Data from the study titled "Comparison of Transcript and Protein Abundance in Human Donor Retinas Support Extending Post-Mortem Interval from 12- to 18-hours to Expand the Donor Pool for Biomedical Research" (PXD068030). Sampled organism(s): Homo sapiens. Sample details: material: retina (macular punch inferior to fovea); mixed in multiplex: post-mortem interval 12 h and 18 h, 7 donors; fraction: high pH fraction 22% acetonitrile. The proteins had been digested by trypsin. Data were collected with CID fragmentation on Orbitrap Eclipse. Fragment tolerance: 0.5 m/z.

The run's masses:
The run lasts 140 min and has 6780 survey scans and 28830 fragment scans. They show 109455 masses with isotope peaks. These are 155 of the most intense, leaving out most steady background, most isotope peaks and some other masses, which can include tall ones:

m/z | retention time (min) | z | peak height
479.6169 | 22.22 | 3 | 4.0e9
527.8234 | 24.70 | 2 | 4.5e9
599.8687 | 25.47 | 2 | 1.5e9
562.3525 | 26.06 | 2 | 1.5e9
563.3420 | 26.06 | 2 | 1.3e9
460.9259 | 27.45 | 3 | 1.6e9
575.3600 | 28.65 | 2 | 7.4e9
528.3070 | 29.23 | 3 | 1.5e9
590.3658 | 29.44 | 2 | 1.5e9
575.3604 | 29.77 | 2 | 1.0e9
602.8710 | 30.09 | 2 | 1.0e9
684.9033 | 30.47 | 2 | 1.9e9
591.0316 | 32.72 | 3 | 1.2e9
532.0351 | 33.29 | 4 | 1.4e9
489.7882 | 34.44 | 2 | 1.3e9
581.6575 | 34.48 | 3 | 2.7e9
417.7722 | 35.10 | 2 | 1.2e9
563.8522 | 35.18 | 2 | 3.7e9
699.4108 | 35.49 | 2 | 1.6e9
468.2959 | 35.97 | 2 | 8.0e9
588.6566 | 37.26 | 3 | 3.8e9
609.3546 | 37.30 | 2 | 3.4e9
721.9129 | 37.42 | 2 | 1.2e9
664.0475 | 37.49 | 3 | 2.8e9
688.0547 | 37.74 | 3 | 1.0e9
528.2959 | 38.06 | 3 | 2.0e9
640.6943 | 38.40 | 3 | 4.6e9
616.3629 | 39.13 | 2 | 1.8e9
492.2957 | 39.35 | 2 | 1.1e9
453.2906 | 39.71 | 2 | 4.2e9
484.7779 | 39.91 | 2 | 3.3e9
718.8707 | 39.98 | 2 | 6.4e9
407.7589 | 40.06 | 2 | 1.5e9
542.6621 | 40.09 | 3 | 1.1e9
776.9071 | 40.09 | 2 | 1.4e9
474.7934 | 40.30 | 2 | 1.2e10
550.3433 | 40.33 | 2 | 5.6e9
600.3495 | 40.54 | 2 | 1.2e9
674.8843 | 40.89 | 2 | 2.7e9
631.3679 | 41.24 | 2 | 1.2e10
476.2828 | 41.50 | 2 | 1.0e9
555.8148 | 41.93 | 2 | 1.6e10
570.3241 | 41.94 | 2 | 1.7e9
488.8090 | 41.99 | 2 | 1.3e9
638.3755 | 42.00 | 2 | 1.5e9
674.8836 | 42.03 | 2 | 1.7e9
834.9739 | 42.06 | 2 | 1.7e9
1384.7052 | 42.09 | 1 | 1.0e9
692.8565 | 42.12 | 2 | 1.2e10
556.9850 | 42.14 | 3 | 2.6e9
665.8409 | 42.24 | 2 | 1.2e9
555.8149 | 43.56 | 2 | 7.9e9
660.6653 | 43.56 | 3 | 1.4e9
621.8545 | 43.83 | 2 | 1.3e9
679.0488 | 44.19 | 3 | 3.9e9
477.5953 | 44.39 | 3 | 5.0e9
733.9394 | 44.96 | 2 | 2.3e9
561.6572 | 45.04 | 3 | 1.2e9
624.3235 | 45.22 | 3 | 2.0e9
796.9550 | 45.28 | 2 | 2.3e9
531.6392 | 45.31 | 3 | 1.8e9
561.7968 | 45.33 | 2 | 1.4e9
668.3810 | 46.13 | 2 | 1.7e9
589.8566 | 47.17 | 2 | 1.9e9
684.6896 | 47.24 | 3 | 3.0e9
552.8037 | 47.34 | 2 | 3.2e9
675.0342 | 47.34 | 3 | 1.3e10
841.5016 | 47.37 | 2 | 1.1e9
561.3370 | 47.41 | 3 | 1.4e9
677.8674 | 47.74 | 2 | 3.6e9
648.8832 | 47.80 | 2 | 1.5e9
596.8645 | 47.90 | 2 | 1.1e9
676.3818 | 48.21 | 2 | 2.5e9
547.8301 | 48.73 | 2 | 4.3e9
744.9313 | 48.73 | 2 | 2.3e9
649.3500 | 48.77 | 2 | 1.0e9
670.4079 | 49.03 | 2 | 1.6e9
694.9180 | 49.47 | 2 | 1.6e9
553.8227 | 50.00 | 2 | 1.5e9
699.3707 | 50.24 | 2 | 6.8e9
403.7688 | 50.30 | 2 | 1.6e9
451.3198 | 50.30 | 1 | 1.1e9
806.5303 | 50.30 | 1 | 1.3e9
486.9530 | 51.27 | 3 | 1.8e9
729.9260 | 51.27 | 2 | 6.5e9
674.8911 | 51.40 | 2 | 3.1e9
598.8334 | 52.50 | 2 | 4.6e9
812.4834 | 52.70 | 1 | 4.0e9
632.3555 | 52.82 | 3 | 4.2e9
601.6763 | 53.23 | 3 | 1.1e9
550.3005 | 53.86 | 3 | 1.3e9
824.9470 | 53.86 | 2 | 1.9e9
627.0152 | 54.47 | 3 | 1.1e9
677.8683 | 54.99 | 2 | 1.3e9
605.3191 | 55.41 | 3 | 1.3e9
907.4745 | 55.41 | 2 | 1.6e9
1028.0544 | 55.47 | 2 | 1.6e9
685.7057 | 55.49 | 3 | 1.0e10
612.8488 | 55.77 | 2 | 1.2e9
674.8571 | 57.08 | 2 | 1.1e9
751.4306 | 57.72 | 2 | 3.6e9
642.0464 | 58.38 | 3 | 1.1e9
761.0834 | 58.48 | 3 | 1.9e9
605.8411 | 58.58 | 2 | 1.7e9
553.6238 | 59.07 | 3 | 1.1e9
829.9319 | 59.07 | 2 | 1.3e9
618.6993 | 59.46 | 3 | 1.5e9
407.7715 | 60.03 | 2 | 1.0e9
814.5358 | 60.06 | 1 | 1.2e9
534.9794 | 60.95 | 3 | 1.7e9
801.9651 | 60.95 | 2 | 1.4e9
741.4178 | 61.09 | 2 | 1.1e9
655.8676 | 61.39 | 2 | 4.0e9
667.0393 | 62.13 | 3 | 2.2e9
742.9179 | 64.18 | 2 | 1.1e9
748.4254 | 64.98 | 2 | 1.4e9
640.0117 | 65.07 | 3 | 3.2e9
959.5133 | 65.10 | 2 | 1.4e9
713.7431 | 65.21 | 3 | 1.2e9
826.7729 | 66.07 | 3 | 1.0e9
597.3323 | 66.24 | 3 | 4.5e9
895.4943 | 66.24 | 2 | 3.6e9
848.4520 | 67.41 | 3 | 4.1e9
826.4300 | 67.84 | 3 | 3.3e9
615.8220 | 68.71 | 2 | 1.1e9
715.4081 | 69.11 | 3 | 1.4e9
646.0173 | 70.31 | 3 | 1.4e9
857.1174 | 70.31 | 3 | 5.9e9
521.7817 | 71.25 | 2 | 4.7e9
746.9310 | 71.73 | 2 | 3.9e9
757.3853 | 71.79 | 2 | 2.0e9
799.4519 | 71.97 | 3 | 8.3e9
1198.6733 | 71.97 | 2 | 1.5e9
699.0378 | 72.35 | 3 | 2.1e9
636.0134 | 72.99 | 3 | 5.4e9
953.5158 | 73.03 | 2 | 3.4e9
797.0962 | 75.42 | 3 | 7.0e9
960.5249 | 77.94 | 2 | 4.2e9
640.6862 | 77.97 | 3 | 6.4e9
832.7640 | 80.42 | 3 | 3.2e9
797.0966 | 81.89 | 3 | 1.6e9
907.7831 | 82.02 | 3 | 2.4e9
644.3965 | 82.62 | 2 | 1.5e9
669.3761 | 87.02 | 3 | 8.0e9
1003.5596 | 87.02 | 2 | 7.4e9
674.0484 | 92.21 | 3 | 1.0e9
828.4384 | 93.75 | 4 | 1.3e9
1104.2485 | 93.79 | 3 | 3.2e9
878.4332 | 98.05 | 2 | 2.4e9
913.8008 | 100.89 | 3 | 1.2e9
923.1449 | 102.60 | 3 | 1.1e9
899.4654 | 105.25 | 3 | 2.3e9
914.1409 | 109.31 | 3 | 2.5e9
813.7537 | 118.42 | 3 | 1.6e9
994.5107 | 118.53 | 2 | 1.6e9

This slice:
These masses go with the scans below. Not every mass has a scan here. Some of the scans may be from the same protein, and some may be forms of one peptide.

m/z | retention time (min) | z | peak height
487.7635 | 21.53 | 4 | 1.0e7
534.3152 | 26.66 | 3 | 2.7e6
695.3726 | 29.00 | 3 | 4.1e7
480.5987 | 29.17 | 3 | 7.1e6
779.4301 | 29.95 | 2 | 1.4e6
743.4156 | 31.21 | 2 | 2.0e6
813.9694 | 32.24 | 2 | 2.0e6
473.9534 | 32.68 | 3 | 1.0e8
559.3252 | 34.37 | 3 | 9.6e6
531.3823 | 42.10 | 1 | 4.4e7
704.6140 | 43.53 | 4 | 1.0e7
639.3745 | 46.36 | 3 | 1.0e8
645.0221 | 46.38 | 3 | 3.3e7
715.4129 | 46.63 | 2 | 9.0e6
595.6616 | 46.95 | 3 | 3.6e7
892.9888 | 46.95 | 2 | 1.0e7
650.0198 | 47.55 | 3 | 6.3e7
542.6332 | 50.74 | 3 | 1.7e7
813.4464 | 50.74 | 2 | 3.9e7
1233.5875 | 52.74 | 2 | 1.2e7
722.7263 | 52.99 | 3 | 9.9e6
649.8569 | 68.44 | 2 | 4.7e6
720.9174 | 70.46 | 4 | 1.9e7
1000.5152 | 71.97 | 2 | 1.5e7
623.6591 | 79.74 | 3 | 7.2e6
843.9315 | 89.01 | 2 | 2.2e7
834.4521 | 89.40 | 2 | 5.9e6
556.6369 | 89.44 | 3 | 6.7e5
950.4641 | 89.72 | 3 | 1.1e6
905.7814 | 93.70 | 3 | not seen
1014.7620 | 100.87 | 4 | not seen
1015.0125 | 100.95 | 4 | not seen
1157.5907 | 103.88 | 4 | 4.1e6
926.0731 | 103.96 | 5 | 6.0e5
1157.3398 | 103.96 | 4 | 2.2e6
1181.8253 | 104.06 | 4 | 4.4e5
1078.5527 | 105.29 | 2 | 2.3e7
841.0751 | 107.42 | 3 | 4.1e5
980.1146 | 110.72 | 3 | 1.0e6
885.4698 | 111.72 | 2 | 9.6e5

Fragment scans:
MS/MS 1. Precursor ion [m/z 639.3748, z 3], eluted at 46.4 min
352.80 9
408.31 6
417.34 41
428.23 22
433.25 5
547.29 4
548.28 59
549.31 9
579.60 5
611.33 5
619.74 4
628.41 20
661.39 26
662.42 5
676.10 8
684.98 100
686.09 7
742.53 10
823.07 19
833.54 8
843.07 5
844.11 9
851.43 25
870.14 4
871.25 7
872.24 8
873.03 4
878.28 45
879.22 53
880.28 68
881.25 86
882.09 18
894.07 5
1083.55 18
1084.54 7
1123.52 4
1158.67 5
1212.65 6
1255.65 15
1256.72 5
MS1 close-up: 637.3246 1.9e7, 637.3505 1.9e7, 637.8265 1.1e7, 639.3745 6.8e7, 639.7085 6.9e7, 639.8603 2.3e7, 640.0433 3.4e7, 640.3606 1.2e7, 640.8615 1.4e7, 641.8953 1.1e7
Peptide: [TMTpro]-QDLPPLDEK[TMTpro]PR (almost certain)
Protein: Heat shock 70 kDa protein 4L (HSPA4L, O95757)
Fragment assignments:
352.80	y3++ +K[TMTpro]PR
833.54	y4 +E
417.34	y4++
1158.67	y7 +PLD
1255.65	y8 +P
628.41	y8++
684.98	y9++ +L
742.53	y10++ +D
433.25	b1 +[TMTpro]-Q
548.28	b2 +D
661.39	b3 +L
428.23	b5++ +PP
1083.55	b7 +LD
1212.65	b8 +E
823.07	b9++ +K[TMTpro]
676.10	y9-H2O++
549.31	b2 isotope
662.42	b3 isotope
1084.54	b7 isotope
1256.72	y8 isotope

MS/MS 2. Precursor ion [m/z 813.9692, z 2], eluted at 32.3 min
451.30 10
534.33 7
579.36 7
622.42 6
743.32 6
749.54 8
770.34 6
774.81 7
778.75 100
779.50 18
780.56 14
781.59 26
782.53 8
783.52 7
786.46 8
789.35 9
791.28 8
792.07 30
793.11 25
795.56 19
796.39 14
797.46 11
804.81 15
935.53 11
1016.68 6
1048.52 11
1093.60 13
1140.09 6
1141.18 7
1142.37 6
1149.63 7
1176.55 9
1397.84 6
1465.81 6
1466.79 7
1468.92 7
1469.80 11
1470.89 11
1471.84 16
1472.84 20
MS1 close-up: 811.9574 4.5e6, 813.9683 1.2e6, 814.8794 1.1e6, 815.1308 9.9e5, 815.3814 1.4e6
Peptide: [TMTpro]-TQGTN[Deamidated]QIQK[TMTpro] (about even) or [TMTpro]-TQGTNQ[Deamidated]IQK[TMTpro] (less likely)
Protein: SURP and G-patch domain-containing protein 2 (SUGP2, Q8IX01), if the peptide is right
Fragment assignments (top candidate):
451.30	y1 +K[TMTpro]
579.36	y2 +Q
935.53	y5 +N[Deamidated]QI
1093.60	y7 +GT
534.33	b2 +[TMTpro]-TQ
1048.52	b7
1176.55	b8 +Q
789.35	b5-H2O
804.81	prec-H2O++

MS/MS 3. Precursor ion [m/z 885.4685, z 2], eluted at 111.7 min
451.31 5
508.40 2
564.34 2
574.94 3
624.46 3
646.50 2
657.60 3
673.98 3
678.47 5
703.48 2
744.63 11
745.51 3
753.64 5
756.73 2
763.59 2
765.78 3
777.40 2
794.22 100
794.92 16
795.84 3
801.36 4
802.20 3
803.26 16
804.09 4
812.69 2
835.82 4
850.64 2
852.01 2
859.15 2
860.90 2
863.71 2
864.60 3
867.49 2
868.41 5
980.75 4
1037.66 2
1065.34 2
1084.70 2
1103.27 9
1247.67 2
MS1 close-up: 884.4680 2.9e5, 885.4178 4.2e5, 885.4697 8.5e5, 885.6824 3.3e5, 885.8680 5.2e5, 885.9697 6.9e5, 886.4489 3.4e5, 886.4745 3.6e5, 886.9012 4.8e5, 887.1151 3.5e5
Peptide: no peptide assigned

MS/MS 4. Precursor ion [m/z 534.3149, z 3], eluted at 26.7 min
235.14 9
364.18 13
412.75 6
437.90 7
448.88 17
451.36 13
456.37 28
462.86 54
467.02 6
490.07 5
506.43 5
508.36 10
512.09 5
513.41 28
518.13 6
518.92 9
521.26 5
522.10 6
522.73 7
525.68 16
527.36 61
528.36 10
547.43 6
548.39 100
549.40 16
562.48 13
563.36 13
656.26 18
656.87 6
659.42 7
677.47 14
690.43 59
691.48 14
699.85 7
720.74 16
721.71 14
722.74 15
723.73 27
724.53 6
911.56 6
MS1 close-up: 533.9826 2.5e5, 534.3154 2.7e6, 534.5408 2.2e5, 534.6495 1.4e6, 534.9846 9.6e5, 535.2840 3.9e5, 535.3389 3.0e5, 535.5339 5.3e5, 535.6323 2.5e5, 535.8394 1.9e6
Peptide: [TMTpro]-TGVQPHEPK[TMTpro] (almost certain)
Protein: Tectonin beta-propeller repeat-containing protein 1 (TECPR1, Q7Z6L1)
Fragment assignments:
451.36	y1 +K[TMTpro]
548.39	y2 +P
677.47	y3 +E
911.56	y5 +PH
456.37	y5++
562.48	b3 +[TMTpro]-TGV
690.43	b4 +Q
462.86	b6++ +PH
527.36	b7++ +E
659.42	y3-H2O
549.40	y2 isotope
691.48	b4 isotope

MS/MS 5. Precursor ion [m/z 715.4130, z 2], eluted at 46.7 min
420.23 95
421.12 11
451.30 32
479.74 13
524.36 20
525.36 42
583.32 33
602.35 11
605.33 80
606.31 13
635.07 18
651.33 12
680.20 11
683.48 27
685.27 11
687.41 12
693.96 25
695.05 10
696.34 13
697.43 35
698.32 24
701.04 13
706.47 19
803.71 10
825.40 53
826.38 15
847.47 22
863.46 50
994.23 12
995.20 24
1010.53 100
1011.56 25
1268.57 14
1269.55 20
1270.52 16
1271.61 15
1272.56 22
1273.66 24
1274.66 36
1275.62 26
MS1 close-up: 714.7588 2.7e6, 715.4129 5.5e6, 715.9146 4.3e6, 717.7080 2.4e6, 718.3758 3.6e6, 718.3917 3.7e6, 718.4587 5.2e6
Peptide: [TMTpro]-N[Deamidated]YLEPGK[TMTpro] (almost certain)
Protein: Sarcoplasmic/endoplasmic reticulum calcium ATPase 2 (ATP2A2, P16615)
Fragment assignments:
451.30	y1 +K[TMTpro]
605.33	y3 +PG
847.47	y5 +LE
1010.53	y6 +Y
420.23	b1 +[TMTpro]-N[Deamidated]
583.32	b2 +Y
696.34	b3 +L
825.40	b4 +E
706.47	prec-H2O++
421.12	b1 isotope
606.31	y3 isotope
826.38	b4 isotope
1011.56	y6 isotope

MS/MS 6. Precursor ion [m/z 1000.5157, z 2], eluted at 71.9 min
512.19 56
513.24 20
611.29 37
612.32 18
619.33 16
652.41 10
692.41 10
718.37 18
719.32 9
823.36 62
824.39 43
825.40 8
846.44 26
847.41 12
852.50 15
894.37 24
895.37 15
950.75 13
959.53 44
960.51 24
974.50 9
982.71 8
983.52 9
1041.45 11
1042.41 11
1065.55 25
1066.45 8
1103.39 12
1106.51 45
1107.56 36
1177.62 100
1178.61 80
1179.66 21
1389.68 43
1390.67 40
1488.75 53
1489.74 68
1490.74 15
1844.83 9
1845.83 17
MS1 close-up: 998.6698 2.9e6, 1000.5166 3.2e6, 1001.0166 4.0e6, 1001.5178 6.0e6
Peptide: [TMTpro]-GGAEVQIFAPDVPQMH (almost certain)
Protein: Glutamine amidotransferase-like class 1 domain-containing protein 3, mitochondrial (GATD3, P0DPI2)
Fragment assignments:
512.19	y4
611.29	y5 +V
823.36	y7 +PD
894.37	y8 +A
1041.45	y9 +F
619.33	b4
718.37	b5 +V
846.44	b6 +Q
959.53	b7 +I
1106.51	b8 +F
1177.62	b9 +A
1389.68	b11 +PD
1488.75	b12 +V
1844.83	b15 +PQM
513.24	y4 isotope
612.32	y5 isotope
719.32	b5 isotope
847.41	b6 isotope
895.37	y8 isotope
960.51	b7 isotope
1107.56	b8 isotope
1178.61	b9 isotope
1390.67	b11 isotope

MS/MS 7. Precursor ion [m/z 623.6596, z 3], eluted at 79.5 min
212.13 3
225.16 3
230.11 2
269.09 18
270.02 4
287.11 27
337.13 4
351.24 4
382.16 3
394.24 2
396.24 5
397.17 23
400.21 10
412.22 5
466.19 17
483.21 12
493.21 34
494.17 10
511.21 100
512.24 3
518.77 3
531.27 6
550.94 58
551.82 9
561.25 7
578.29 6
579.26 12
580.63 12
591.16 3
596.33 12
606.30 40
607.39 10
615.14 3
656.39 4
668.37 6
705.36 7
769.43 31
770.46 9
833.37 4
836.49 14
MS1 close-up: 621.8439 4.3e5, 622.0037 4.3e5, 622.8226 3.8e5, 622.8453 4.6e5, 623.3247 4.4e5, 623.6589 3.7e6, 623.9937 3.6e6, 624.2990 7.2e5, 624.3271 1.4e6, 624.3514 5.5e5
Peptide: unidentified

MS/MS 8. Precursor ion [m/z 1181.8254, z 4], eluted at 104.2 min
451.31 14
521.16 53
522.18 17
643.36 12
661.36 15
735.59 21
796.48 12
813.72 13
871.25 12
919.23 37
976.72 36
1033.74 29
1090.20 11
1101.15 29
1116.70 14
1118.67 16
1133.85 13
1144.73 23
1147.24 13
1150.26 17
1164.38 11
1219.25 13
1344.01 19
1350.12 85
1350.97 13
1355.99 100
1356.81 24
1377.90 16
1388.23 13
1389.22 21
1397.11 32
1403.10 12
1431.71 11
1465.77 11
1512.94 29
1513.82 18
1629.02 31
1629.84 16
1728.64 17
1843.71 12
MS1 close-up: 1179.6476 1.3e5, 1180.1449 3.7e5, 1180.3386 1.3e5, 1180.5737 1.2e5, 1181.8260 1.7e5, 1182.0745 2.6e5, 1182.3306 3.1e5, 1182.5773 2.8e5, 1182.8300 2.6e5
Peptide: NFATGAVPIAWQEEIIETGLFEELNDPNRPTGC[Carbamidomethyl]EEGNSSK[TMTpro] (highly likely)
Protein: Rhodopsin kinase GRK7 (GRK7, Q8WTQ7)
Fragment assignments:
451.31	y1 +K[TMTpro]
796.48	y5
735.59	y11++
813.72	y12++ +R
976.72	y15++ +DPN
1033.74	y16++ +N
1090.20	y17++ +L
1219.25	y19++ +EE
1377.90	y22++ +GLF
661.36	b7
1144.73	b21++
643.36	b7-H2O
871.25	b9 or b16++
919.23	y14++ or y22+++

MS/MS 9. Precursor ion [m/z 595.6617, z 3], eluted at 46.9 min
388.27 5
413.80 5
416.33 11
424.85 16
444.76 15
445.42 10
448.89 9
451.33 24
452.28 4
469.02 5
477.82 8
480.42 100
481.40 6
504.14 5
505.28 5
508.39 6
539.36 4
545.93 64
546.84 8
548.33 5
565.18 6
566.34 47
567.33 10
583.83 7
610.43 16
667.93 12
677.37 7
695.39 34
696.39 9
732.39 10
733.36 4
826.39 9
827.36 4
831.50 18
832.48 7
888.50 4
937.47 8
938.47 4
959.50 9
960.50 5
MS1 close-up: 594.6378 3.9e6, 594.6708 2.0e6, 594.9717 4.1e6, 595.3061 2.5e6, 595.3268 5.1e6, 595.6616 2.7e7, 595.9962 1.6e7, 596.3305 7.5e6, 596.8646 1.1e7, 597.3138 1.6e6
Peptide: [TMTpro]-STPAAVGAMEDK[TMTpro] (almost certain)
Protein: Testin (TES, Q9UGI8)
Fragment assignments:
451.33	y1 +K[TMTpro]
566.34	y2 +D
695.39	y3 +E
826.39	y4 +M
413.80	y4++
477.82	y6++ +GA
732.39	b5
831.50	b6 +V
416.33	b6++
888.50	b7 +G
444.76	b7++
959.50	b8 +A
480.42	b8++
545.93	b9++ +M
610.43	b10++ +E
667.93	b11++ +D
548.33	y2-H2O
677.37	y3-H2O
937.47	y6-NH3
452.28	y1 isotope
567.33	y2 isotope
696.39	y3 isotope
733.36	b5 isotope
827.36	y4 isotope
832.48	b6 isotope
938.47	y6-NH3 isotope
960.50	b8 isotope

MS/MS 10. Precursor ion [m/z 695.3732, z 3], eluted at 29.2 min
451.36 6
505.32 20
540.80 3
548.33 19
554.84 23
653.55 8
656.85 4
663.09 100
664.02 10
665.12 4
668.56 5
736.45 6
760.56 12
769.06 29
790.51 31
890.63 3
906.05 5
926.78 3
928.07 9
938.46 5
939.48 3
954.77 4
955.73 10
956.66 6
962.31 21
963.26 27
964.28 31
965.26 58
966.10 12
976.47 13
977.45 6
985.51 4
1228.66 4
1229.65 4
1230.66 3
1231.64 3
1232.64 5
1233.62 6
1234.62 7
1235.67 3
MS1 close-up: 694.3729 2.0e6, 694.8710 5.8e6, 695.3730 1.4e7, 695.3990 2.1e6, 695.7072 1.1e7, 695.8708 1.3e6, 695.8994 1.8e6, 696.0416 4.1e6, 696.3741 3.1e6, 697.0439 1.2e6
Peptide: [TMTpro]-GADQK[TMTpro]PTSADC[Carbamidomethyl]AVR (highly likely)
Protein: SURP and G-patch domain-containing protein 2 (SUGP2, Q8IX01)
Fragment assignments:
505.32	y4
976.47	y9
769.06	y11++ +QK[TMTpro]
548.33	b3 +[TMTpro]-GAD
554.84	b5++ +QK[TMTpro]
790.51	b10++
906.05	b12++ +C[Carbamidomethyl]A
955.73	b13++ +V
977.45	y9 isotope

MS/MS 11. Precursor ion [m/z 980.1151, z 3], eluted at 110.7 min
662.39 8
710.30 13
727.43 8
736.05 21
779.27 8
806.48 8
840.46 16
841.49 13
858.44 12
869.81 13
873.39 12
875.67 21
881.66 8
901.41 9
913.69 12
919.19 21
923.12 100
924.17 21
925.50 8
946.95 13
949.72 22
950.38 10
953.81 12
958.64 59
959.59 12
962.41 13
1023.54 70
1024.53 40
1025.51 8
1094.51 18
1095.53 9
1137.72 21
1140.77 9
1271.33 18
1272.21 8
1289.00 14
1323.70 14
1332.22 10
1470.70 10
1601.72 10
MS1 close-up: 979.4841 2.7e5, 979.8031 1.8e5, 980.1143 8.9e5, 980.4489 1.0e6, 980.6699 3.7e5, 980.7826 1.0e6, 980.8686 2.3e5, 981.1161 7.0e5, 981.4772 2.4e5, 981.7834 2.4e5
Peptide: [TMTpro]-NPTDEYLDAM[Oxidation]MNEAPGPINFTMF (more likely than not) or [TMTpro]-NPTDEYLDAMM[Oxidation]NEAPGPINFTMF (less likely)
Protein: Myosin regulatory light chain 12A (MYL12A, P19105)
Fragment assignments (top candidate):
1023.54	y9
1094.51	y10 +A
1137.72	b7
1323.70	b9 +DA
662.39	b9++
1470.70	b10 +M[Oxidation]
736.05	b10++
1601.72	b11 +M
858.44	b12++ +N
923.12	b13++ +E
958.64	b14++ +A
1140.77	b18++
1271.33	b20++ +NF
1095.53	y10 isotope

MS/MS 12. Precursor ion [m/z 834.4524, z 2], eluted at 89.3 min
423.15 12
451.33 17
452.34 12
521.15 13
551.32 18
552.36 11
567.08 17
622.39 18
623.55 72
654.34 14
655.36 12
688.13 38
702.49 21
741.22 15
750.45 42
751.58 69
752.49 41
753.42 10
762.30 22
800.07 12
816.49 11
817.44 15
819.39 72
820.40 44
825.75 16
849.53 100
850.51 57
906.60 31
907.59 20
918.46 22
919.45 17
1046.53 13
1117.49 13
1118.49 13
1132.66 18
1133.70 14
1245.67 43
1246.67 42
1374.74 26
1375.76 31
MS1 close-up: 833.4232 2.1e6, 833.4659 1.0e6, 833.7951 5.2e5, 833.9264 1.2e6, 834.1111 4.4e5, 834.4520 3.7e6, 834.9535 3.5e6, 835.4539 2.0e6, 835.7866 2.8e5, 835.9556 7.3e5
Peptide: [TMTpro]-FVAQVGPEIEQF (almost certain)
Protein: SURP and G-patch domain-containing protein 2 (SUGP2, Q8IX01)
Fragment assignments:
423.15	y3 +EQF
762.30	y6 +PEI
819.39	y7 +G
918.46	y8 +V
1046.53	y9 +Q
1117.49	y10 +A
551.32	b2 +[TMTpro]-FV
622.39	b3 +A
750.45	b4 +Q
849.53	b5 +V
906.60	b6 +G
1132.66	b8 +PE
1245.67	b9 +I
1374.74	b10 +E
825.75	prec-H2O++
820.40	y7 isotope
850.51	b5 isotope
907.59	b6 isotope
1133.70	b8 isotope
1246.67	b9 isotope

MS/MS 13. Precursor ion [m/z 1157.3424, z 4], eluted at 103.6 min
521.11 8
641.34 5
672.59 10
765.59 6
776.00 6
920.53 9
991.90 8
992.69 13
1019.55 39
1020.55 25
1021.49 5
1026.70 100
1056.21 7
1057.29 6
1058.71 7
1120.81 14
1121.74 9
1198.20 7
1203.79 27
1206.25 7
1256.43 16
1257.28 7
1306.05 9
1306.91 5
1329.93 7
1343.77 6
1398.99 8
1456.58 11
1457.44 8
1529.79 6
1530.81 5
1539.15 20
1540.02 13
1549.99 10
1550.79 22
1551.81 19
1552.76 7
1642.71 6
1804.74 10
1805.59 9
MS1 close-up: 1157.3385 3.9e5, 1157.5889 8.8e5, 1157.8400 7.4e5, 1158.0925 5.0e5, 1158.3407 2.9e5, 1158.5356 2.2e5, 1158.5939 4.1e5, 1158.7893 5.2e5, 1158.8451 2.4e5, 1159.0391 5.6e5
Peptide: [TMTpro]-EGQTAEVPNLWSVDGEVTVAEQK[TMTpro]PGEIAEELASSYER (highly likely)
Protein: Sorting nexin-29 (SNX29, Q8TEQ0)
Fragment assignments:
641.34	y5
1550.79	y14
776.00	y14++
1056.21	y16++ +QK[TMTpro]
1120.81	y17++ +E
1256.43	y20++ +TVA
1306.05	y21++ +V
1398.99	y23++ +GE
1456.58	y24++ +D
1642.71	y27++ +WSV
1804.74	y30++ +PNL
920.53	b6
1019.55	b7 +V
1343.77	b10 +PNL
672.59	b10++
1529.79	b11 +W
1058.71	b17++
1539.15	b23++
1020.55	b7 isotope
1530.81	b11 isotope
1551.81	y14 isotope

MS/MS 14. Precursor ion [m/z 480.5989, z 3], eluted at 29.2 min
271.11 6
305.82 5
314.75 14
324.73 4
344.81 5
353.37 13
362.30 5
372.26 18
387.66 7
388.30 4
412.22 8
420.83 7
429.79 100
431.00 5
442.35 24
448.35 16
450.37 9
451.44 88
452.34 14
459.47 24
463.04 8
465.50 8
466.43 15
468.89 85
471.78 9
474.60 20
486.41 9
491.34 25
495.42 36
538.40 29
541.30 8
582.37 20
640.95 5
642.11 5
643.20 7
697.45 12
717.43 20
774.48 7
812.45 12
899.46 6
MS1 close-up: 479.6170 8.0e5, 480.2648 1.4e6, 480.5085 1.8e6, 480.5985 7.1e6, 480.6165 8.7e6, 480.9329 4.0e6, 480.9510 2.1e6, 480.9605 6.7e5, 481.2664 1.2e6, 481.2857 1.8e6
Peptide: [TMTpro]-HVSDDMK[TMTpro] (almost certain)
Protein: Adenylyl cyclase-associated protein 1 (CAP1, Q01518)
Fragment assignments:
451.44	y1 +K[TMTpro]
582.37	y2 +M
697.45	y3 +D
812.45	y4 +D
899.46	y5 +S
450.37	y5++
442.35	b1 +[TMTpro]-H
541.30	b2 +V
314.75	b3++ +S
372.26	b4++ +D
429.79	b5++ +D
495.42	b6++ +M
420.83	b5-H2O++
486.41	b6-H2O++
474.60	prec-H2O+++
452.34	y1 isotope

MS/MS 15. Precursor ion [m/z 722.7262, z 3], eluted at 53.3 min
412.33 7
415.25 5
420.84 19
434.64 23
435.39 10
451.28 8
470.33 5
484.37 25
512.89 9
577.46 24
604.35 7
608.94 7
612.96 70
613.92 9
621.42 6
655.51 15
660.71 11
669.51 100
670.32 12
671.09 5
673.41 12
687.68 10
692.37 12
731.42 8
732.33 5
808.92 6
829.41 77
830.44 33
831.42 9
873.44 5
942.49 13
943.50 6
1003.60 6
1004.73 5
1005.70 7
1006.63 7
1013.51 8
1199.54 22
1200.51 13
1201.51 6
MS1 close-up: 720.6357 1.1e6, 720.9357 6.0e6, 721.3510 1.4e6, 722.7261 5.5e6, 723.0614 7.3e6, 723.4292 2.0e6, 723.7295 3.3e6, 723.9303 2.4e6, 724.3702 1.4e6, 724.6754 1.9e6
Peptide: [TMTpro]-ALQNHVGEALPPEMVTR (almost certain)
Protein: MTOR-associated protein MEAK7 (MEAK7, Q6P9B6)
Fragment assignments:
829.41	y7
415.25	y7++
942.49	y8 +L
1013.51	y9 +A
1199.54	y11 +GE
731.42	b4
434.64	b5++ +H
484.37	b6++ +V
512.89	b7++ +G
577.46	b8++ +E
612.96	b9++ +A
669.51	b10++ +L
830.44	y7 isotope
943.50	y8 isotope
1200.51	y11 isotope

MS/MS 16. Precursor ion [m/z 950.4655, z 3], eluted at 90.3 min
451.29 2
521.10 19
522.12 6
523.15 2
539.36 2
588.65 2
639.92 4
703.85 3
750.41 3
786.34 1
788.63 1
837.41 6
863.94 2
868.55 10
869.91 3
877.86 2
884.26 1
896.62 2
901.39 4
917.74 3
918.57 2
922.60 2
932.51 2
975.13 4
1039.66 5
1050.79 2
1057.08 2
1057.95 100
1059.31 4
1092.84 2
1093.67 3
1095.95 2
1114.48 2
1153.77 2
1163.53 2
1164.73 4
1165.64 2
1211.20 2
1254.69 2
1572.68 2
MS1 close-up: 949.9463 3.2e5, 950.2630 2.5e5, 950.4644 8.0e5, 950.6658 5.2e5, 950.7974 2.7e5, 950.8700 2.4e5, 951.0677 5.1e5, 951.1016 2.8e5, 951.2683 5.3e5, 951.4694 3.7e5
Peptide: LEVSDDLENVC[Carbamidomethyl]NWVVDTC[Carbamidomethyl]LHK[TMTpro] (almost certain)
Protein: Protein phosphatase 1B (PPM1B, O75688)
Fragment assignments:
451.29	y1 +K[TMTpro]
868.55	y11++
975.13	y13++ +NV
1039.66	y14++ +E
1211.20	y17++ +DDL
1254.69	y18++ +S
869.91	y19+++ +V
901.39	b8
1114.48	b10 +NV
837.41	b14++
877.86	b15-H2O++

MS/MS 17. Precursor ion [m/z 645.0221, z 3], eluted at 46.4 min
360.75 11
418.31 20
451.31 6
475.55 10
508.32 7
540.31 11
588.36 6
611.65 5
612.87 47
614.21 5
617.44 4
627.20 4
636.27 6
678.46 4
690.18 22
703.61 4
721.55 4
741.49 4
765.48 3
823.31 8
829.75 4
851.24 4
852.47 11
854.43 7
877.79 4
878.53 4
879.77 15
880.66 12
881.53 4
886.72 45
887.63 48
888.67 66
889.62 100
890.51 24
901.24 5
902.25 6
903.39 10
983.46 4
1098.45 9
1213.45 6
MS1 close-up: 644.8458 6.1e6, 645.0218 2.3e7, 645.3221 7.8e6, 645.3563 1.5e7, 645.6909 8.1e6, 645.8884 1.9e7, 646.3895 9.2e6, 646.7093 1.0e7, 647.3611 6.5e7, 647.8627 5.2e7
Peptide: [TMTpro]-SVSFEEDDK[TMTpro]IR (highly likely)
Protein: Transmembrane 9 superfamily member 2 (TM9SF2, Q99805)
Fragment assignments:
418.31	y4++
540.31	y6++ +ED
678.46	y8++ +FE
854.43	b5
983.46	b6 +E
1098.45	b7 +D
1213.45	b8 +D
823.31	b9++ +K[TMTpro]
879.77	b10++ +I
360.75	y6+++ or y3++
475.55	y5++ or y9-H2O+++

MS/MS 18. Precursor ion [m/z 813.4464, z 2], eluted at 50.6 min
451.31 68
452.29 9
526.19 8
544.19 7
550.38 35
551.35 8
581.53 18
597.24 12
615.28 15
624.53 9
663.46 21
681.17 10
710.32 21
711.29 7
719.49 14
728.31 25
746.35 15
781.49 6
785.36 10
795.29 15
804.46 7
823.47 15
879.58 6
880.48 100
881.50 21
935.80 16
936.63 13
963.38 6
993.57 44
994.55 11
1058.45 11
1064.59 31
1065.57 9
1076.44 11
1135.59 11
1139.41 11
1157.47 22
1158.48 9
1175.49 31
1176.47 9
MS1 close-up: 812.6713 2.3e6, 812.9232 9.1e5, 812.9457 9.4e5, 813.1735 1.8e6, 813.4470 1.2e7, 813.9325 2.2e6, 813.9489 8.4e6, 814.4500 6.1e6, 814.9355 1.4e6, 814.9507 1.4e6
Peptide: STSGGTAALGC[Carbamidomethyl]LVK[TMTpro] (almost certain)
Protein: Immunoglobulin gamma-1 heavy chain (P0DOX5) (or a close relative)
Fragment assignments:
451.31	y1 +K[TMTpro]
550.38	y2 +V
663.46	y3 +L
823.47	y4 +C[Carbamidomethyl]
880.48	y5 +G
993.57	y6 +L
1064.59	y7 +A
1135.59	y8 +A
719.49	y12++
746.35	b9
963.38	b11 +GC[Carbamidomethyl]
1076.44	b12 +L
1175.49	b13 +V
544.19	b7-H2O
615.28	b8-H2O
728.31	b9-H2O
785.36	b10-H2O
1058.45	b12-H2O
1157.47	b13-H2O
804.46	prec-H2O++
452.29	y1 isotope
551.35	y2 isotope
881.50	y5 isotope
994.55	y6 isotope
1065.57	y7 isotope
1158.48	b13-H2O isotope
1176.47	b13 isotope

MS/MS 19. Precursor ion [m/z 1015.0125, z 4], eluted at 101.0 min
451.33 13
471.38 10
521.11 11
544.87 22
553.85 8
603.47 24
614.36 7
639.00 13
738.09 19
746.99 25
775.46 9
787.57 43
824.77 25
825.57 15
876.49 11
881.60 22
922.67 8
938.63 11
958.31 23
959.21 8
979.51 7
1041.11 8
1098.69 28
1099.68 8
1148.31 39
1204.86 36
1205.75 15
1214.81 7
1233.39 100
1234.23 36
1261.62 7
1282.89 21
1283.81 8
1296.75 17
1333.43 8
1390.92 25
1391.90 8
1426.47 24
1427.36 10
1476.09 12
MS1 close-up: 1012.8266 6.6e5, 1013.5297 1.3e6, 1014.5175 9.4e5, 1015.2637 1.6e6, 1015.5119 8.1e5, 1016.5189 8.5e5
Peptide: [TMTpro]-GENVATTEVADTVGLVDFVQEVNVYGVHVPDHEGR with an M+1 precursor (highly likely)
Protein: Long-chain fatty acid transport protein 2 (SLC27A2, O14975)
Fragment assignments:
1041.11	y18++
1098.69	y19++ +D
1148.31	y20++ +V
1204.86	y21++ +L
1233.39	y22++ +G
1282.89	y23++ +V
1333.43	y24++ +T
1390.92	y25++ +D
1426.47	y26++ +A
1476.09	y27++ +V
775.46	b5
876.49	b6 +T
553.85	b8++ +TE
603.47	b9++ +V
639.00	b10++ +A
746.99	b12++ +DT
881.60	b15++ +VGL
979.51	b17-H2O++

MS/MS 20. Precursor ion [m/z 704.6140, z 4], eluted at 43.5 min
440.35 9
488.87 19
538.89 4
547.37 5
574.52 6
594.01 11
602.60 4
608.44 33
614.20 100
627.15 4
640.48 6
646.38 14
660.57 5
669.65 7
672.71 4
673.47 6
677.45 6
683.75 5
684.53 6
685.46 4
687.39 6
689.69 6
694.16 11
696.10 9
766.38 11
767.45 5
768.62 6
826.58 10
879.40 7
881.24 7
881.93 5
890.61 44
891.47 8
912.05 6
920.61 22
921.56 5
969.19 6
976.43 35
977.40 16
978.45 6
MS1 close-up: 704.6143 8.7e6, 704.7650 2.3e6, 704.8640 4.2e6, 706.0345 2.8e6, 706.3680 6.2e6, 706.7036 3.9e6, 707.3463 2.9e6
Peptide: [TMTpro]-MSEN[Deamidated]LRGADQK[TMTpro]PTSADC[Carbamidomethyl]AVR (less likely) or [TMTpro]-MSENLR[Deamidated]GADQK[TMTpro]PTSADC[Carbamidomethyl]AVR (less likely)
Protein: SURP and G-patch domain-containing protein 2 (SUGP2, Q8IX01), if the peptide is right
Fragment assignments (top candidate):
879.40	y8
440.35	y8++
976.43	y9 +P
488.87	y9++
826.58	y12++ +DQK[TMTpro]
890.61	y14++ +GA
594.01	y14+++
920.61	b11++
614.20	b11+++
646.38	y15+++ or b12+++
696.10	y10-H2O++ or b10-NH3++
977.40	y9 isotope

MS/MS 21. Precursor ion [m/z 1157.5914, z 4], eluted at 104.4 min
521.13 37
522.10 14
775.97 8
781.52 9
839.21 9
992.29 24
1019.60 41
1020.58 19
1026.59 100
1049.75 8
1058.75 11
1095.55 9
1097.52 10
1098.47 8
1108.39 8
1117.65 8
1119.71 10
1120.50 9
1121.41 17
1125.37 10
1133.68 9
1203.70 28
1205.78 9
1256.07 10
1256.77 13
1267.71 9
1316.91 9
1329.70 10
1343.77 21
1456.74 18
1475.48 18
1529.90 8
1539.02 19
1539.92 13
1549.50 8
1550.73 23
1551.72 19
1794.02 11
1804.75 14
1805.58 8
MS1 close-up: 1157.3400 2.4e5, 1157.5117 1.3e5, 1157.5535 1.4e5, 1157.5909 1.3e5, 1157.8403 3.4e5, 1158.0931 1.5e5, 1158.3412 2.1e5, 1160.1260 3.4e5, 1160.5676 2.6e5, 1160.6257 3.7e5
Peptide: [TMTpro]-EGQTAEVPNLWSVDGEVTVAEQK[TMTpro]PGEIAEELASSYER with an M+1 precursor (highly likely)
Protein: Sorting nexin-29 (SNX29, Q8TEQ0)
Fragment assignments:
1267.71	y11
1550.73	y14 +PGE
775.97	y14++
992.29	y15++ +K[TMTpro]
1205.78	y19++
1256.07	y20++ +T
1549.50	y26++
1095.55	y27+++ +W
1804.75	y30++ +PNL
1203.70	y30+++
1019.60	b7
1343.77	b10 +PNL
1529.90	b11 +W
1058.75	b17++
1539.02	b23++
1020.58	b7 isotope
1551.72	y14 isotope

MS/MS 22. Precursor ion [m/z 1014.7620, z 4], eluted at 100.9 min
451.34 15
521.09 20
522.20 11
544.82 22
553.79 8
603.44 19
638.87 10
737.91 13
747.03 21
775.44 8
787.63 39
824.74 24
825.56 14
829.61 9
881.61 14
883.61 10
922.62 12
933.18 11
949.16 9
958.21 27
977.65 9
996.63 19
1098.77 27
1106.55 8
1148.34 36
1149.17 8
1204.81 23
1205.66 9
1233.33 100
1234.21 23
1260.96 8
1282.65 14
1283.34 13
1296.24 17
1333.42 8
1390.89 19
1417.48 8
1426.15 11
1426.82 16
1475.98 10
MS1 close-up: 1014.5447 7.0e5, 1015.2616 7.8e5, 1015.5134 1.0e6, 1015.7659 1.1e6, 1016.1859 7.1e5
Peptide: [TMTpro]-GENVATTEVADTVGLVDFVQEVNVYGVHVPDHEGR (highly likely)
Protein: Long-chain fatty acid transport protein 2 (SLC27A2, O14975)
Fragment assignments:
1098.77	y19++
1148.34	y20++ +V
1204.81	y21++ +L
1233.33	y22++ +G
1282.65	y23++ +V
1333.42	y24++ +T
1390.89	y25++ +D
1426.15	y26++ +A
1475.98	y27++ +V
775.44	b5
977.65	b7 +TT
1106.55	b8 +E
603.44	b9++ +V
747.03	b12++ +ADT
881.61	b15++ +VGL
1417.48	y26-H2O++
787.63	b13-H2O++

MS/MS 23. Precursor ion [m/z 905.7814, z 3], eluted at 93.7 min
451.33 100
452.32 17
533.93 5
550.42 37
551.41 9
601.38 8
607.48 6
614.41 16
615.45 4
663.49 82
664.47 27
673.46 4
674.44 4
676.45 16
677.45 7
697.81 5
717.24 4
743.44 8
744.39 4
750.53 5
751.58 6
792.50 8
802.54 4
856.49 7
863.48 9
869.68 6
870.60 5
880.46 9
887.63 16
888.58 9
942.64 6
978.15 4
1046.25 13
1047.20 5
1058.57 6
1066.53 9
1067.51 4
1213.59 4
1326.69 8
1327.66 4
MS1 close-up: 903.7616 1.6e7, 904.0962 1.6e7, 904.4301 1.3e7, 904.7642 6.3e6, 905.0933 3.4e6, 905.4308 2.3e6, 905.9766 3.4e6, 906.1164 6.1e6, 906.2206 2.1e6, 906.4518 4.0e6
Peptide: [TMTpro]-EDPAYWFLSDEN[Deamidated]SLEYK[TMTpro] (highly likely)
Protein: SURP and G-patch domain-containing protein 2 (SUGP2, Q8IX01)
Fragment assignments:
451.33	y1 +K[TMTpro]
614.41	y2 +Y
743.44	y3 +E
856.49	y4 +L
1058.57	y6 +N[Deamidated]S
717.24	b4
880.46	b5 +Y
1066.53	b6 +W
1213.59	b7 +F
1326.69	b8 +L
663.49	b8++
978.15	b14-H2O++
452.32	y1 isotope
615.45	y2 isotope
744.39	y3 isotope
1067.51	b6 isotope
1327.66	b8 isotope

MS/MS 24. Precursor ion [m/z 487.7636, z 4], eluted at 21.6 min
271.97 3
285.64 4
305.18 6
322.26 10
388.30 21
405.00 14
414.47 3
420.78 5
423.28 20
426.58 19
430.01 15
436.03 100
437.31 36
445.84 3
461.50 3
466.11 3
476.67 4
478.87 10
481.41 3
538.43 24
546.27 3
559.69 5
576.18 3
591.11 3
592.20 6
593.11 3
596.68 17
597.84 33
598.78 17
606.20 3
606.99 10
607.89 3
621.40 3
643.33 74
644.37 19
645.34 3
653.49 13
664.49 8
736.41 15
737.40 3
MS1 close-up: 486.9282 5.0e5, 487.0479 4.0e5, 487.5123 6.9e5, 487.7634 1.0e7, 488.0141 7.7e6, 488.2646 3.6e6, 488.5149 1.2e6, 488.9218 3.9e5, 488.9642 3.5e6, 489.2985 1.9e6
Peptide: [TMTpro]-STQDHK[TMTpro]PC[Carbamidomethyl]NPR (almost certain)
Protein: Protein phosphatase 1B (PPM1B, O75688)
Fragment assignments:
546.27	y4
643.33	y5 +P
322.26	y5++
538.43	y6++ +K[TMTpro]
606.99	y7++ +H
405.00	y7+++
664.49	y8++ +D
621.40	b3 +[TMTpro]-STQ
736.41	b4 +D
437.31	b5++ +H
653.49	b6++ +K[TMTpro]
436.03	b6+++
644.37	y5 isotope
737.40	b4 isotope

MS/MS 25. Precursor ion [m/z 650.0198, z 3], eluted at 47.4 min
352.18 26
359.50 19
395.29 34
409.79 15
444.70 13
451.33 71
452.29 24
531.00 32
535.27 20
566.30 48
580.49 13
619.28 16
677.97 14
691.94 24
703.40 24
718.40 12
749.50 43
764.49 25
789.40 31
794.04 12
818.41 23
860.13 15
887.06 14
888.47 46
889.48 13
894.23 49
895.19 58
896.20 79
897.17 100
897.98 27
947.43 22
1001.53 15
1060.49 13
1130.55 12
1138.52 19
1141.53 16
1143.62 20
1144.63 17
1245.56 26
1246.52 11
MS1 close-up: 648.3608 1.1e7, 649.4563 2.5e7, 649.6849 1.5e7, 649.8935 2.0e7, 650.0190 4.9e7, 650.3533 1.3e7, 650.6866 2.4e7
Peptide: [TMTpro]-GPC[Carbamidomethyl]VAVLEDHDK[TMTpro] (almost certain)
Protein: MTOR-associated protein MEAK7 (MEAK7, Q6P9B6)
Fragment assignments:
451.33	y1 +K[TMTpro]
566.30	y2 +D
703.40	y3 +H
352.18	y3++
818.41	y4 +D
409.79	y4++
947.43	y5 +E
1060.49	y6 +L
531.00	y6++
580.49	y7++ +V
794.04	y11++
619.28	b3 +[TMTpro]-GPC[Carbamidomethyl]
718.40	b4 +V
789.40	b5 +A
395.29	b5++
888.47	b6 +V
444.70	b6++
1001.53	b7 +L
1130.55	b8 +E
1245.56	b9 +D
691.94	b10++ +H
749.50	b11++ +D
452.29	y1 isotope
889.48	b6 isotope
1246.52	b9 isotope

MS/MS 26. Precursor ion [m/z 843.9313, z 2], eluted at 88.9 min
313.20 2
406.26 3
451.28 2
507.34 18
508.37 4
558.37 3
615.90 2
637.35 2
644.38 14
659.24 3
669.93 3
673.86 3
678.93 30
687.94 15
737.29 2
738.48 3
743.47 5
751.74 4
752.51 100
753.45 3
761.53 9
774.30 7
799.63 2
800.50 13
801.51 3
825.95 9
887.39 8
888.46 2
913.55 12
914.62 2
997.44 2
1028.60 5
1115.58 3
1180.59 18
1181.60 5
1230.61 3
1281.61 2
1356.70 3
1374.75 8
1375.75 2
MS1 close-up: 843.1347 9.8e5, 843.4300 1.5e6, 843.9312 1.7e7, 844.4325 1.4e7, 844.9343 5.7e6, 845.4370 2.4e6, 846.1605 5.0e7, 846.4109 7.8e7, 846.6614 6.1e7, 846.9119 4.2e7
Peptide: [TMTpro]-TTPPVLDSDGSFF (almost certain)
Protein: Immunoglobulin gamma-1 heavy chain (P0DOX5) (or a close relative)
Fragment assignments:
313.20	y2 +FF
659.24	y6
774.30	y7 +D
887.39	y8 +L
1180.59	y11 +PPV
1281.61	y12 +T
406.26	b1 +[TMTpro]-T
507.34	b2 +T
800.50	b5 +PPV
913.55	b6 +L
1028.60	b7 +D
1115.58	b8 +S
1230.61	b9 +D
1374.75	b11 +GS
1356.70	b11-H2O
508.37	b2 isotope
801.51	b5 isotope
888.46	y8 isotope
914.62	b6 isotope
1181.60	y11 isotope
1375.75	b11 isotope

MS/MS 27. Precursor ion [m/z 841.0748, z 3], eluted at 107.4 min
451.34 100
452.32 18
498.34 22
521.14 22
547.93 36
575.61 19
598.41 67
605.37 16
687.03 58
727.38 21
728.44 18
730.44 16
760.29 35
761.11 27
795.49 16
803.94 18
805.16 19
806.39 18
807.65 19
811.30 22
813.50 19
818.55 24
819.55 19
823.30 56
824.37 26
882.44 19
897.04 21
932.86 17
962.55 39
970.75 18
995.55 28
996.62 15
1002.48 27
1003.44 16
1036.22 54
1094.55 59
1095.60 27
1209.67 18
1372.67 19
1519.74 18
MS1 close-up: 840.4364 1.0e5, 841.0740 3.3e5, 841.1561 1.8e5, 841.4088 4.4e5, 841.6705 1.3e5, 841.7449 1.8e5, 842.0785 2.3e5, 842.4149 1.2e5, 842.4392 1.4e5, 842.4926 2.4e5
Peptide: [TMTpro]-N[Deamidated]FDEALVDYFC[Carbamidomethyl]DEFK[TMTpro] (highly likely)
Protein: Heat shock 70 kDa protein 4L (HSPA4L, O95757)
Fragment assignments:
451.34	y1 +K[TMTpro]
598.41	y2 +F
727.38	y3 +E
1002.48	y5 +C[Carbamidomethyl]D
811.30	b4
882.44	b5 +A
995.55	b6 +L
498.34	b6++
1094.55	b7 +V
547.93	b7++
1209.67	b8 +D
605.37	b8++
1372.67	b9 +Y
687.03	b9++
1519.74	b10 +F
760.29	b10++
962.55	b13++ +C[Carbamidomethyl]DE
1036.22	b14++ +F
452.32	y1 isotope
996.62	b6 isotope
1003.44	y5 isotope
1095.60	b7 isotope

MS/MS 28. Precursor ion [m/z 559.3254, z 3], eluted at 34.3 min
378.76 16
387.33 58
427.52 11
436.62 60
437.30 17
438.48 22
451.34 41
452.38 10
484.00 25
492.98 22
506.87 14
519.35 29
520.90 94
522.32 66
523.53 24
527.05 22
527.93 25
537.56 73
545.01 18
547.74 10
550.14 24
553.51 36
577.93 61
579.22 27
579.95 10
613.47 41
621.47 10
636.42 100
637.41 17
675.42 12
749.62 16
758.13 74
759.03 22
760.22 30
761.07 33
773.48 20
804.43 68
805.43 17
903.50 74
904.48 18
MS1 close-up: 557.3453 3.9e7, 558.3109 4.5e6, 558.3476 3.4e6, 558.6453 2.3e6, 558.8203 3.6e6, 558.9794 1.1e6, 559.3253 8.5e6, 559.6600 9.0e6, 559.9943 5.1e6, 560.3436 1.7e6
Peptide: [TMTpro]-VDGVEVHNAK[TMTpro] (almost certain)
Protein: Immunoglobulin gamma-1 heavy chain (P0DOX5) (or a close relative)
Fragment assignments:
451.34	y1 +K[TMTpro]
522.32	y2 +A
636.42	y3 +N
773.48	y4 +H
436.62	y5++ +V
579.22	y8++ +GVE
519.35	b2 +[TMTpro]-VD
675.42	b4 +GV
804.43	b5 +E
903.50	b6 +V
520.90	b7++ +H
577.93	b8++ +N
613.47	b9++ +A
553.51	prec-H2O+++
637.41	y3 isotope
805.43	b5 isotope
904.48	b6 isotope

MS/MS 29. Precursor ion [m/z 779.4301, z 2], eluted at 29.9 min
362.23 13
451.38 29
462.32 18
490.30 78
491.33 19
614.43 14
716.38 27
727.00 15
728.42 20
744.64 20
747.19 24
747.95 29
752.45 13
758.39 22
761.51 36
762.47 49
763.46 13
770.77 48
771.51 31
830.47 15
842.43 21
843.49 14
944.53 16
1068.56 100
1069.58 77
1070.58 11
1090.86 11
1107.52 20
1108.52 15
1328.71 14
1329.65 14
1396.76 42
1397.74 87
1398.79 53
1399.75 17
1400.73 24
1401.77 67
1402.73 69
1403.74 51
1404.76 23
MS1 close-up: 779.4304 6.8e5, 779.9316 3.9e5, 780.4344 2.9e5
Peptide: [TMTpro]-GQPENNYK[TMTpro] (almost certain)
Protein: Immunoglobulin gamma-1 heavy chain (P0DOX5) (or a close relative)
Fragment assignments:
451.38	y1 +K[TMTpro]
614.43	y2 +Y
728.42	y3 +N
842.43	y4 +N
1068.56	y6 +PE
362.23	b1 +[TMTpro]-G
490.30	b2 +Q
716.38	b4 +PE
830.47	b5 +N
944.53	b6 +N
1107.52	b7 +Y
462.32	a2
770.77	prec-H2O++
491.33	b2 isotope
1069.58	y6 isotope
1108.52	b7 isotope

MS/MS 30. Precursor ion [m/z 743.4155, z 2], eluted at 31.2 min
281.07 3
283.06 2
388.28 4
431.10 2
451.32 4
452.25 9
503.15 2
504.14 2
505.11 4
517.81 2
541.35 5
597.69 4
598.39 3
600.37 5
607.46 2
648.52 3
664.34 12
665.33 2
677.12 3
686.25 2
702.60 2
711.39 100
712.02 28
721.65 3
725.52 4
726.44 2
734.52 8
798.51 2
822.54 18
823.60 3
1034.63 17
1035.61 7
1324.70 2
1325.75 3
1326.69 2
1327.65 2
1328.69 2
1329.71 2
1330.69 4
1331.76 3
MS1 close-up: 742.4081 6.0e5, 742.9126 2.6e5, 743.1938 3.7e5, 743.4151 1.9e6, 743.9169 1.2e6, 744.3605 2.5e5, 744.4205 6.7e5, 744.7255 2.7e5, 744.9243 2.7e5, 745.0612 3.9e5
Peptide: [TMTpro]-M[Oxidation]PN[Deamidated]GSAGVK[TMTpro] (almost certain)
Protein: Heat shock 70 kDa protein 4L (HSPA4L, O95757)
Fragment assignments:
451.32	y1 +K[TMTpro]
607.46	y3 +GV
822.54	y6 +GSA
1034.63	y8 +PN[Deamidated]
452.25	b1 +[TMTpro]-M[Oxidation]
664.34	b3 +PN[Deamidated]
734.52	prec-H2O++
665.33	b3 isotope
823.60	y6 isotope

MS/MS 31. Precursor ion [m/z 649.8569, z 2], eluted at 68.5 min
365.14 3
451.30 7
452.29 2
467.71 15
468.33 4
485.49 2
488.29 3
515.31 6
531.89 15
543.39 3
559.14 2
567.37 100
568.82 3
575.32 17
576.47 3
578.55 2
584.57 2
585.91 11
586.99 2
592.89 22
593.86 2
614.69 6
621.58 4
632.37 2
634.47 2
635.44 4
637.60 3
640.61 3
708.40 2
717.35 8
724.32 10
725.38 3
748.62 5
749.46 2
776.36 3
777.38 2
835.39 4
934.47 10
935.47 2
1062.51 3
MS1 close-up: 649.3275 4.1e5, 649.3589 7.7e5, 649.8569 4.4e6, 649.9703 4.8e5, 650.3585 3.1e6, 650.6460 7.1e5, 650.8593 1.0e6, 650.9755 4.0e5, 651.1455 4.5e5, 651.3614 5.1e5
Peptide: [TMTpro]-AGAAPYVQAF (highly likely)
Protein: Adenylyl cyclase-associated protein 1 (CAP1, Q01518)
Fragment assignments:
365.14	y3 +QAF
724.32	y6 +PYV
575.32	b4
835.39	b6 +PY
934.47	b7 +V
1062.51	b8 +Q
576.47	b4 isotope
725.38	y6 isotope
935.47	b7 isotope

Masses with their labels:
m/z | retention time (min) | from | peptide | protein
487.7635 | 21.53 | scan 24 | [TMTpro]-STQDHK[TMTpro]PC[Carbamidomethyl]NPR | PPM1B
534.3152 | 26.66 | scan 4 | [TMTpro]-TGVQPHEPK[TMTpro] | TECPR1
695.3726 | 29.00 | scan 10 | [TMTpro]-GADQK[TMTpro]PTSADC[Carbamidomethyl]AVR | SUGP2
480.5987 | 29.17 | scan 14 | [TMTpro]-HVSDDMK[TMTpro] | CAP1
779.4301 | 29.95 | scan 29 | [TMTpro]-GQPENNYK[TMTpro] | Immunoglobulin gamma-1 heavy chain (P0DOX5) (or a close relative)
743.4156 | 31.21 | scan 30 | [TMTpro]-M[Oxidation]PN[Deamidated]GSAGVK[TMTpro] | HSPA4L
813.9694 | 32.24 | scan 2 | [TMTpro]-TQGTN[Deamidated]QIQK[TMTpro] (only a guess) | SUGP2, if the peptide is right
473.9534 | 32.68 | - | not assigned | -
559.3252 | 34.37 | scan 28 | [TMTpro]-VDGVEVHNAK[TMTpro] | Immunoglobulin gamma-1 heavy chain (P0DOX5) (or a close relative)
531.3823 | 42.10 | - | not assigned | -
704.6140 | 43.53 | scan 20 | [TMTpro]-MSEN[Deamidated]LRGADQK[TMTpro]PTSADC[Carbamidomethyl]AVR (only a guess) | SUGP2, if the peptide is right
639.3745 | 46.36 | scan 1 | [TMTpro]-QDLPPLDEK[TMTpro]PR | HSPA4L
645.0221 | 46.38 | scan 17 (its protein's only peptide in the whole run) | [TMTpro]-SVSFEEDDK[TMTpro]IR | TM9SF2 (rests on one peptide)
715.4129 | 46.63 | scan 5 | [TMTpro]-N[Deamidated]YLEPGK[TMTpro] | ATP2A2
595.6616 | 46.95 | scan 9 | [TMTpro]-STPAAVGAMEDK[TMTpro] | TES
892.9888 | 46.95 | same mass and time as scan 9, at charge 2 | [TMTpro]-STPAAVGAMEDK[TMTpro] | TES
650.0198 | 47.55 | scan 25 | [TMTpro]-GPC[Carbamidomethyl]VAVLEDHDK[TMTpro] | MEAK7
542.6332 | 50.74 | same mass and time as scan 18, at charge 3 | STSGGTAALGC[Carbamidomethyl]LVK[TMTpro] | Immunoglobulin gamma-1 heavy chain (P0DOX5) (or a close relative)
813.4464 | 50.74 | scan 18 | STSGGTAALGC[Carbamidomethyl]LVK[TMTpro] | Immunoglobulin gamma-1 heavy chain (P0DOX5) (or a close relative)
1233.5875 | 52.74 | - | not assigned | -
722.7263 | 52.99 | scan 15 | [TMTpro]-ALQNHVGEALPPEMVTR | MEAK7
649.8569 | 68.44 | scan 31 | [TMTpro]-AGAAPYVQAF | CAP1
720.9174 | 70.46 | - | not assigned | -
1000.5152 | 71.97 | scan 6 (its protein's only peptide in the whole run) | [TMTpro]-GGAEVQIFAPDVPQMH | GATD3 (rests on one peptide)
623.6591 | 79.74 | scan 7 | not assigned | -
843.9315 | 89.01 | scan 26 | [TMTpro]-TTPPVLDSDGSFF | Immunoglobulin gamma-1 heavy chain (P0DOX5) (or a close relative)
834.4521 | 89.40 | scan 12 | [TMTpro]-FVAQVGPEIEQF | SUGP2
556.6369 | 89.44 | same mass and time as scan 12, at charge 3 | [TMTpro]-FVAQVGPEIEQF | SUGP2
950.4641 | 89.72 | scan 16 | LEVSDDLENVC[Carbamidomethyl]NWVVDTC[Carbamidomethyl]LHK[TMTpro] | PPM1B
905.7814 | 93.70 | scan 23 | [TMTpro]-EDPAYWFLSDEN[Deamidated]SLEYK[TMTpro] | SUGP2
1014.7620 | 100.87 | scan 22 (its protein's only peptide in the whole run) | [TMTpro]-GENVATTEVADTVGLVDFVQEVNVYGVHVPDHEGR | SLC27A2 (rests on one peptide)
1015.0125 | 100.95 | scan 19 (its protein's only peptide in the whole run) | [TMTpro]-GENVATTEVADTVGLVDFVQEVNVYGVHVPDHEGR with an M+1 precursor | SLC27A2 (rests on one peptide)
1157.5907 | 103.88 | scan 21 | [TMTpro]-EGQTAEVPNLWSVDGEVTVAEQK[TMTpro]PGEIAEELASSYER with an M+1 precursor | SNX29
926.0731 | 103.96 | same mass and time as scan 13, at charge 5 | [TMTpro]-EGQTAEVPNLWSVDGEVTVAEQK[TMTpro]PGEIAEELASSYER | SNX29
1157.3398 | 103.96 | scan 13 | [TMTpro]-EGQTAEVPNLWSVDGEVTVAEQK[TMTpro]PGEIAEELASSYER | SNX29
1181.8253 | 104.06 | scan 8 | NFATGAVPIAWQEEIIETGLFEELNDPNRPTGC[Carbamidomethyl]EEGNSSK[TMTpro] | GRK7
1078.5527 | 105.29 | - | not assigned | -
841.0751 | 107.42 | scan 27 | [TMTpro]-N[Deamidated]FDEALVDYFC[Carbamidomethyl]DEFK[TMTpro] | HSPA4L
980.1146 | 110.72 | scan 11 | [TMTpro]-NPTDEYLDAM[Oxidation]MNEAPGPINFTMF (site uncertain) | MYL12A
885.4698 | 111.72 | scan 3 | not assigned | -

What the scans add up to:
- Scans 1, 27 and 30: 3 peptides of Heat shock 70 kDa protein 4L (HSPA4L, O95757). These scans cover residues 94-102, 186-196 and 235-249 of its 839 residues.
- Scans 10, 12 and 23: 3 peptides of SURP and G-patch domain-containing protein 2 (SUGP2, Q8IX01). These scans cover residues 612-628, 646-659 and 794-805 of its 1082 residues. Scans 2 and 20 may belong here too.
- Scans 14 and 31: 2 peptides of Adenylyl cyclase-associated protein 1 (CAP1, Q01518). These scans cover residues 38-47 and 273-279 of its 475 residues.
- Scans 15 and 25: 2 peptides of MTOR-associated protein MEAK7 (MEAK7, Q6P9B6). These scans cover residues 49-65 and 290-301 of its 456 residues.
- Scans 16 and 24: 2 peptides of Protein phosphatase 1B (PPM1B, O75688). These scans cover residues 165-175 and 262-282 of its 479 residues.
- Scans 18, 26, 28 and 29: 4 peptides of Immunoglobulin gamma-1 heavy chain (P0DOX5). These scans cover residues 136-149, 281-290 and 387-407 of its 449 residues. Each could also come from a close relative.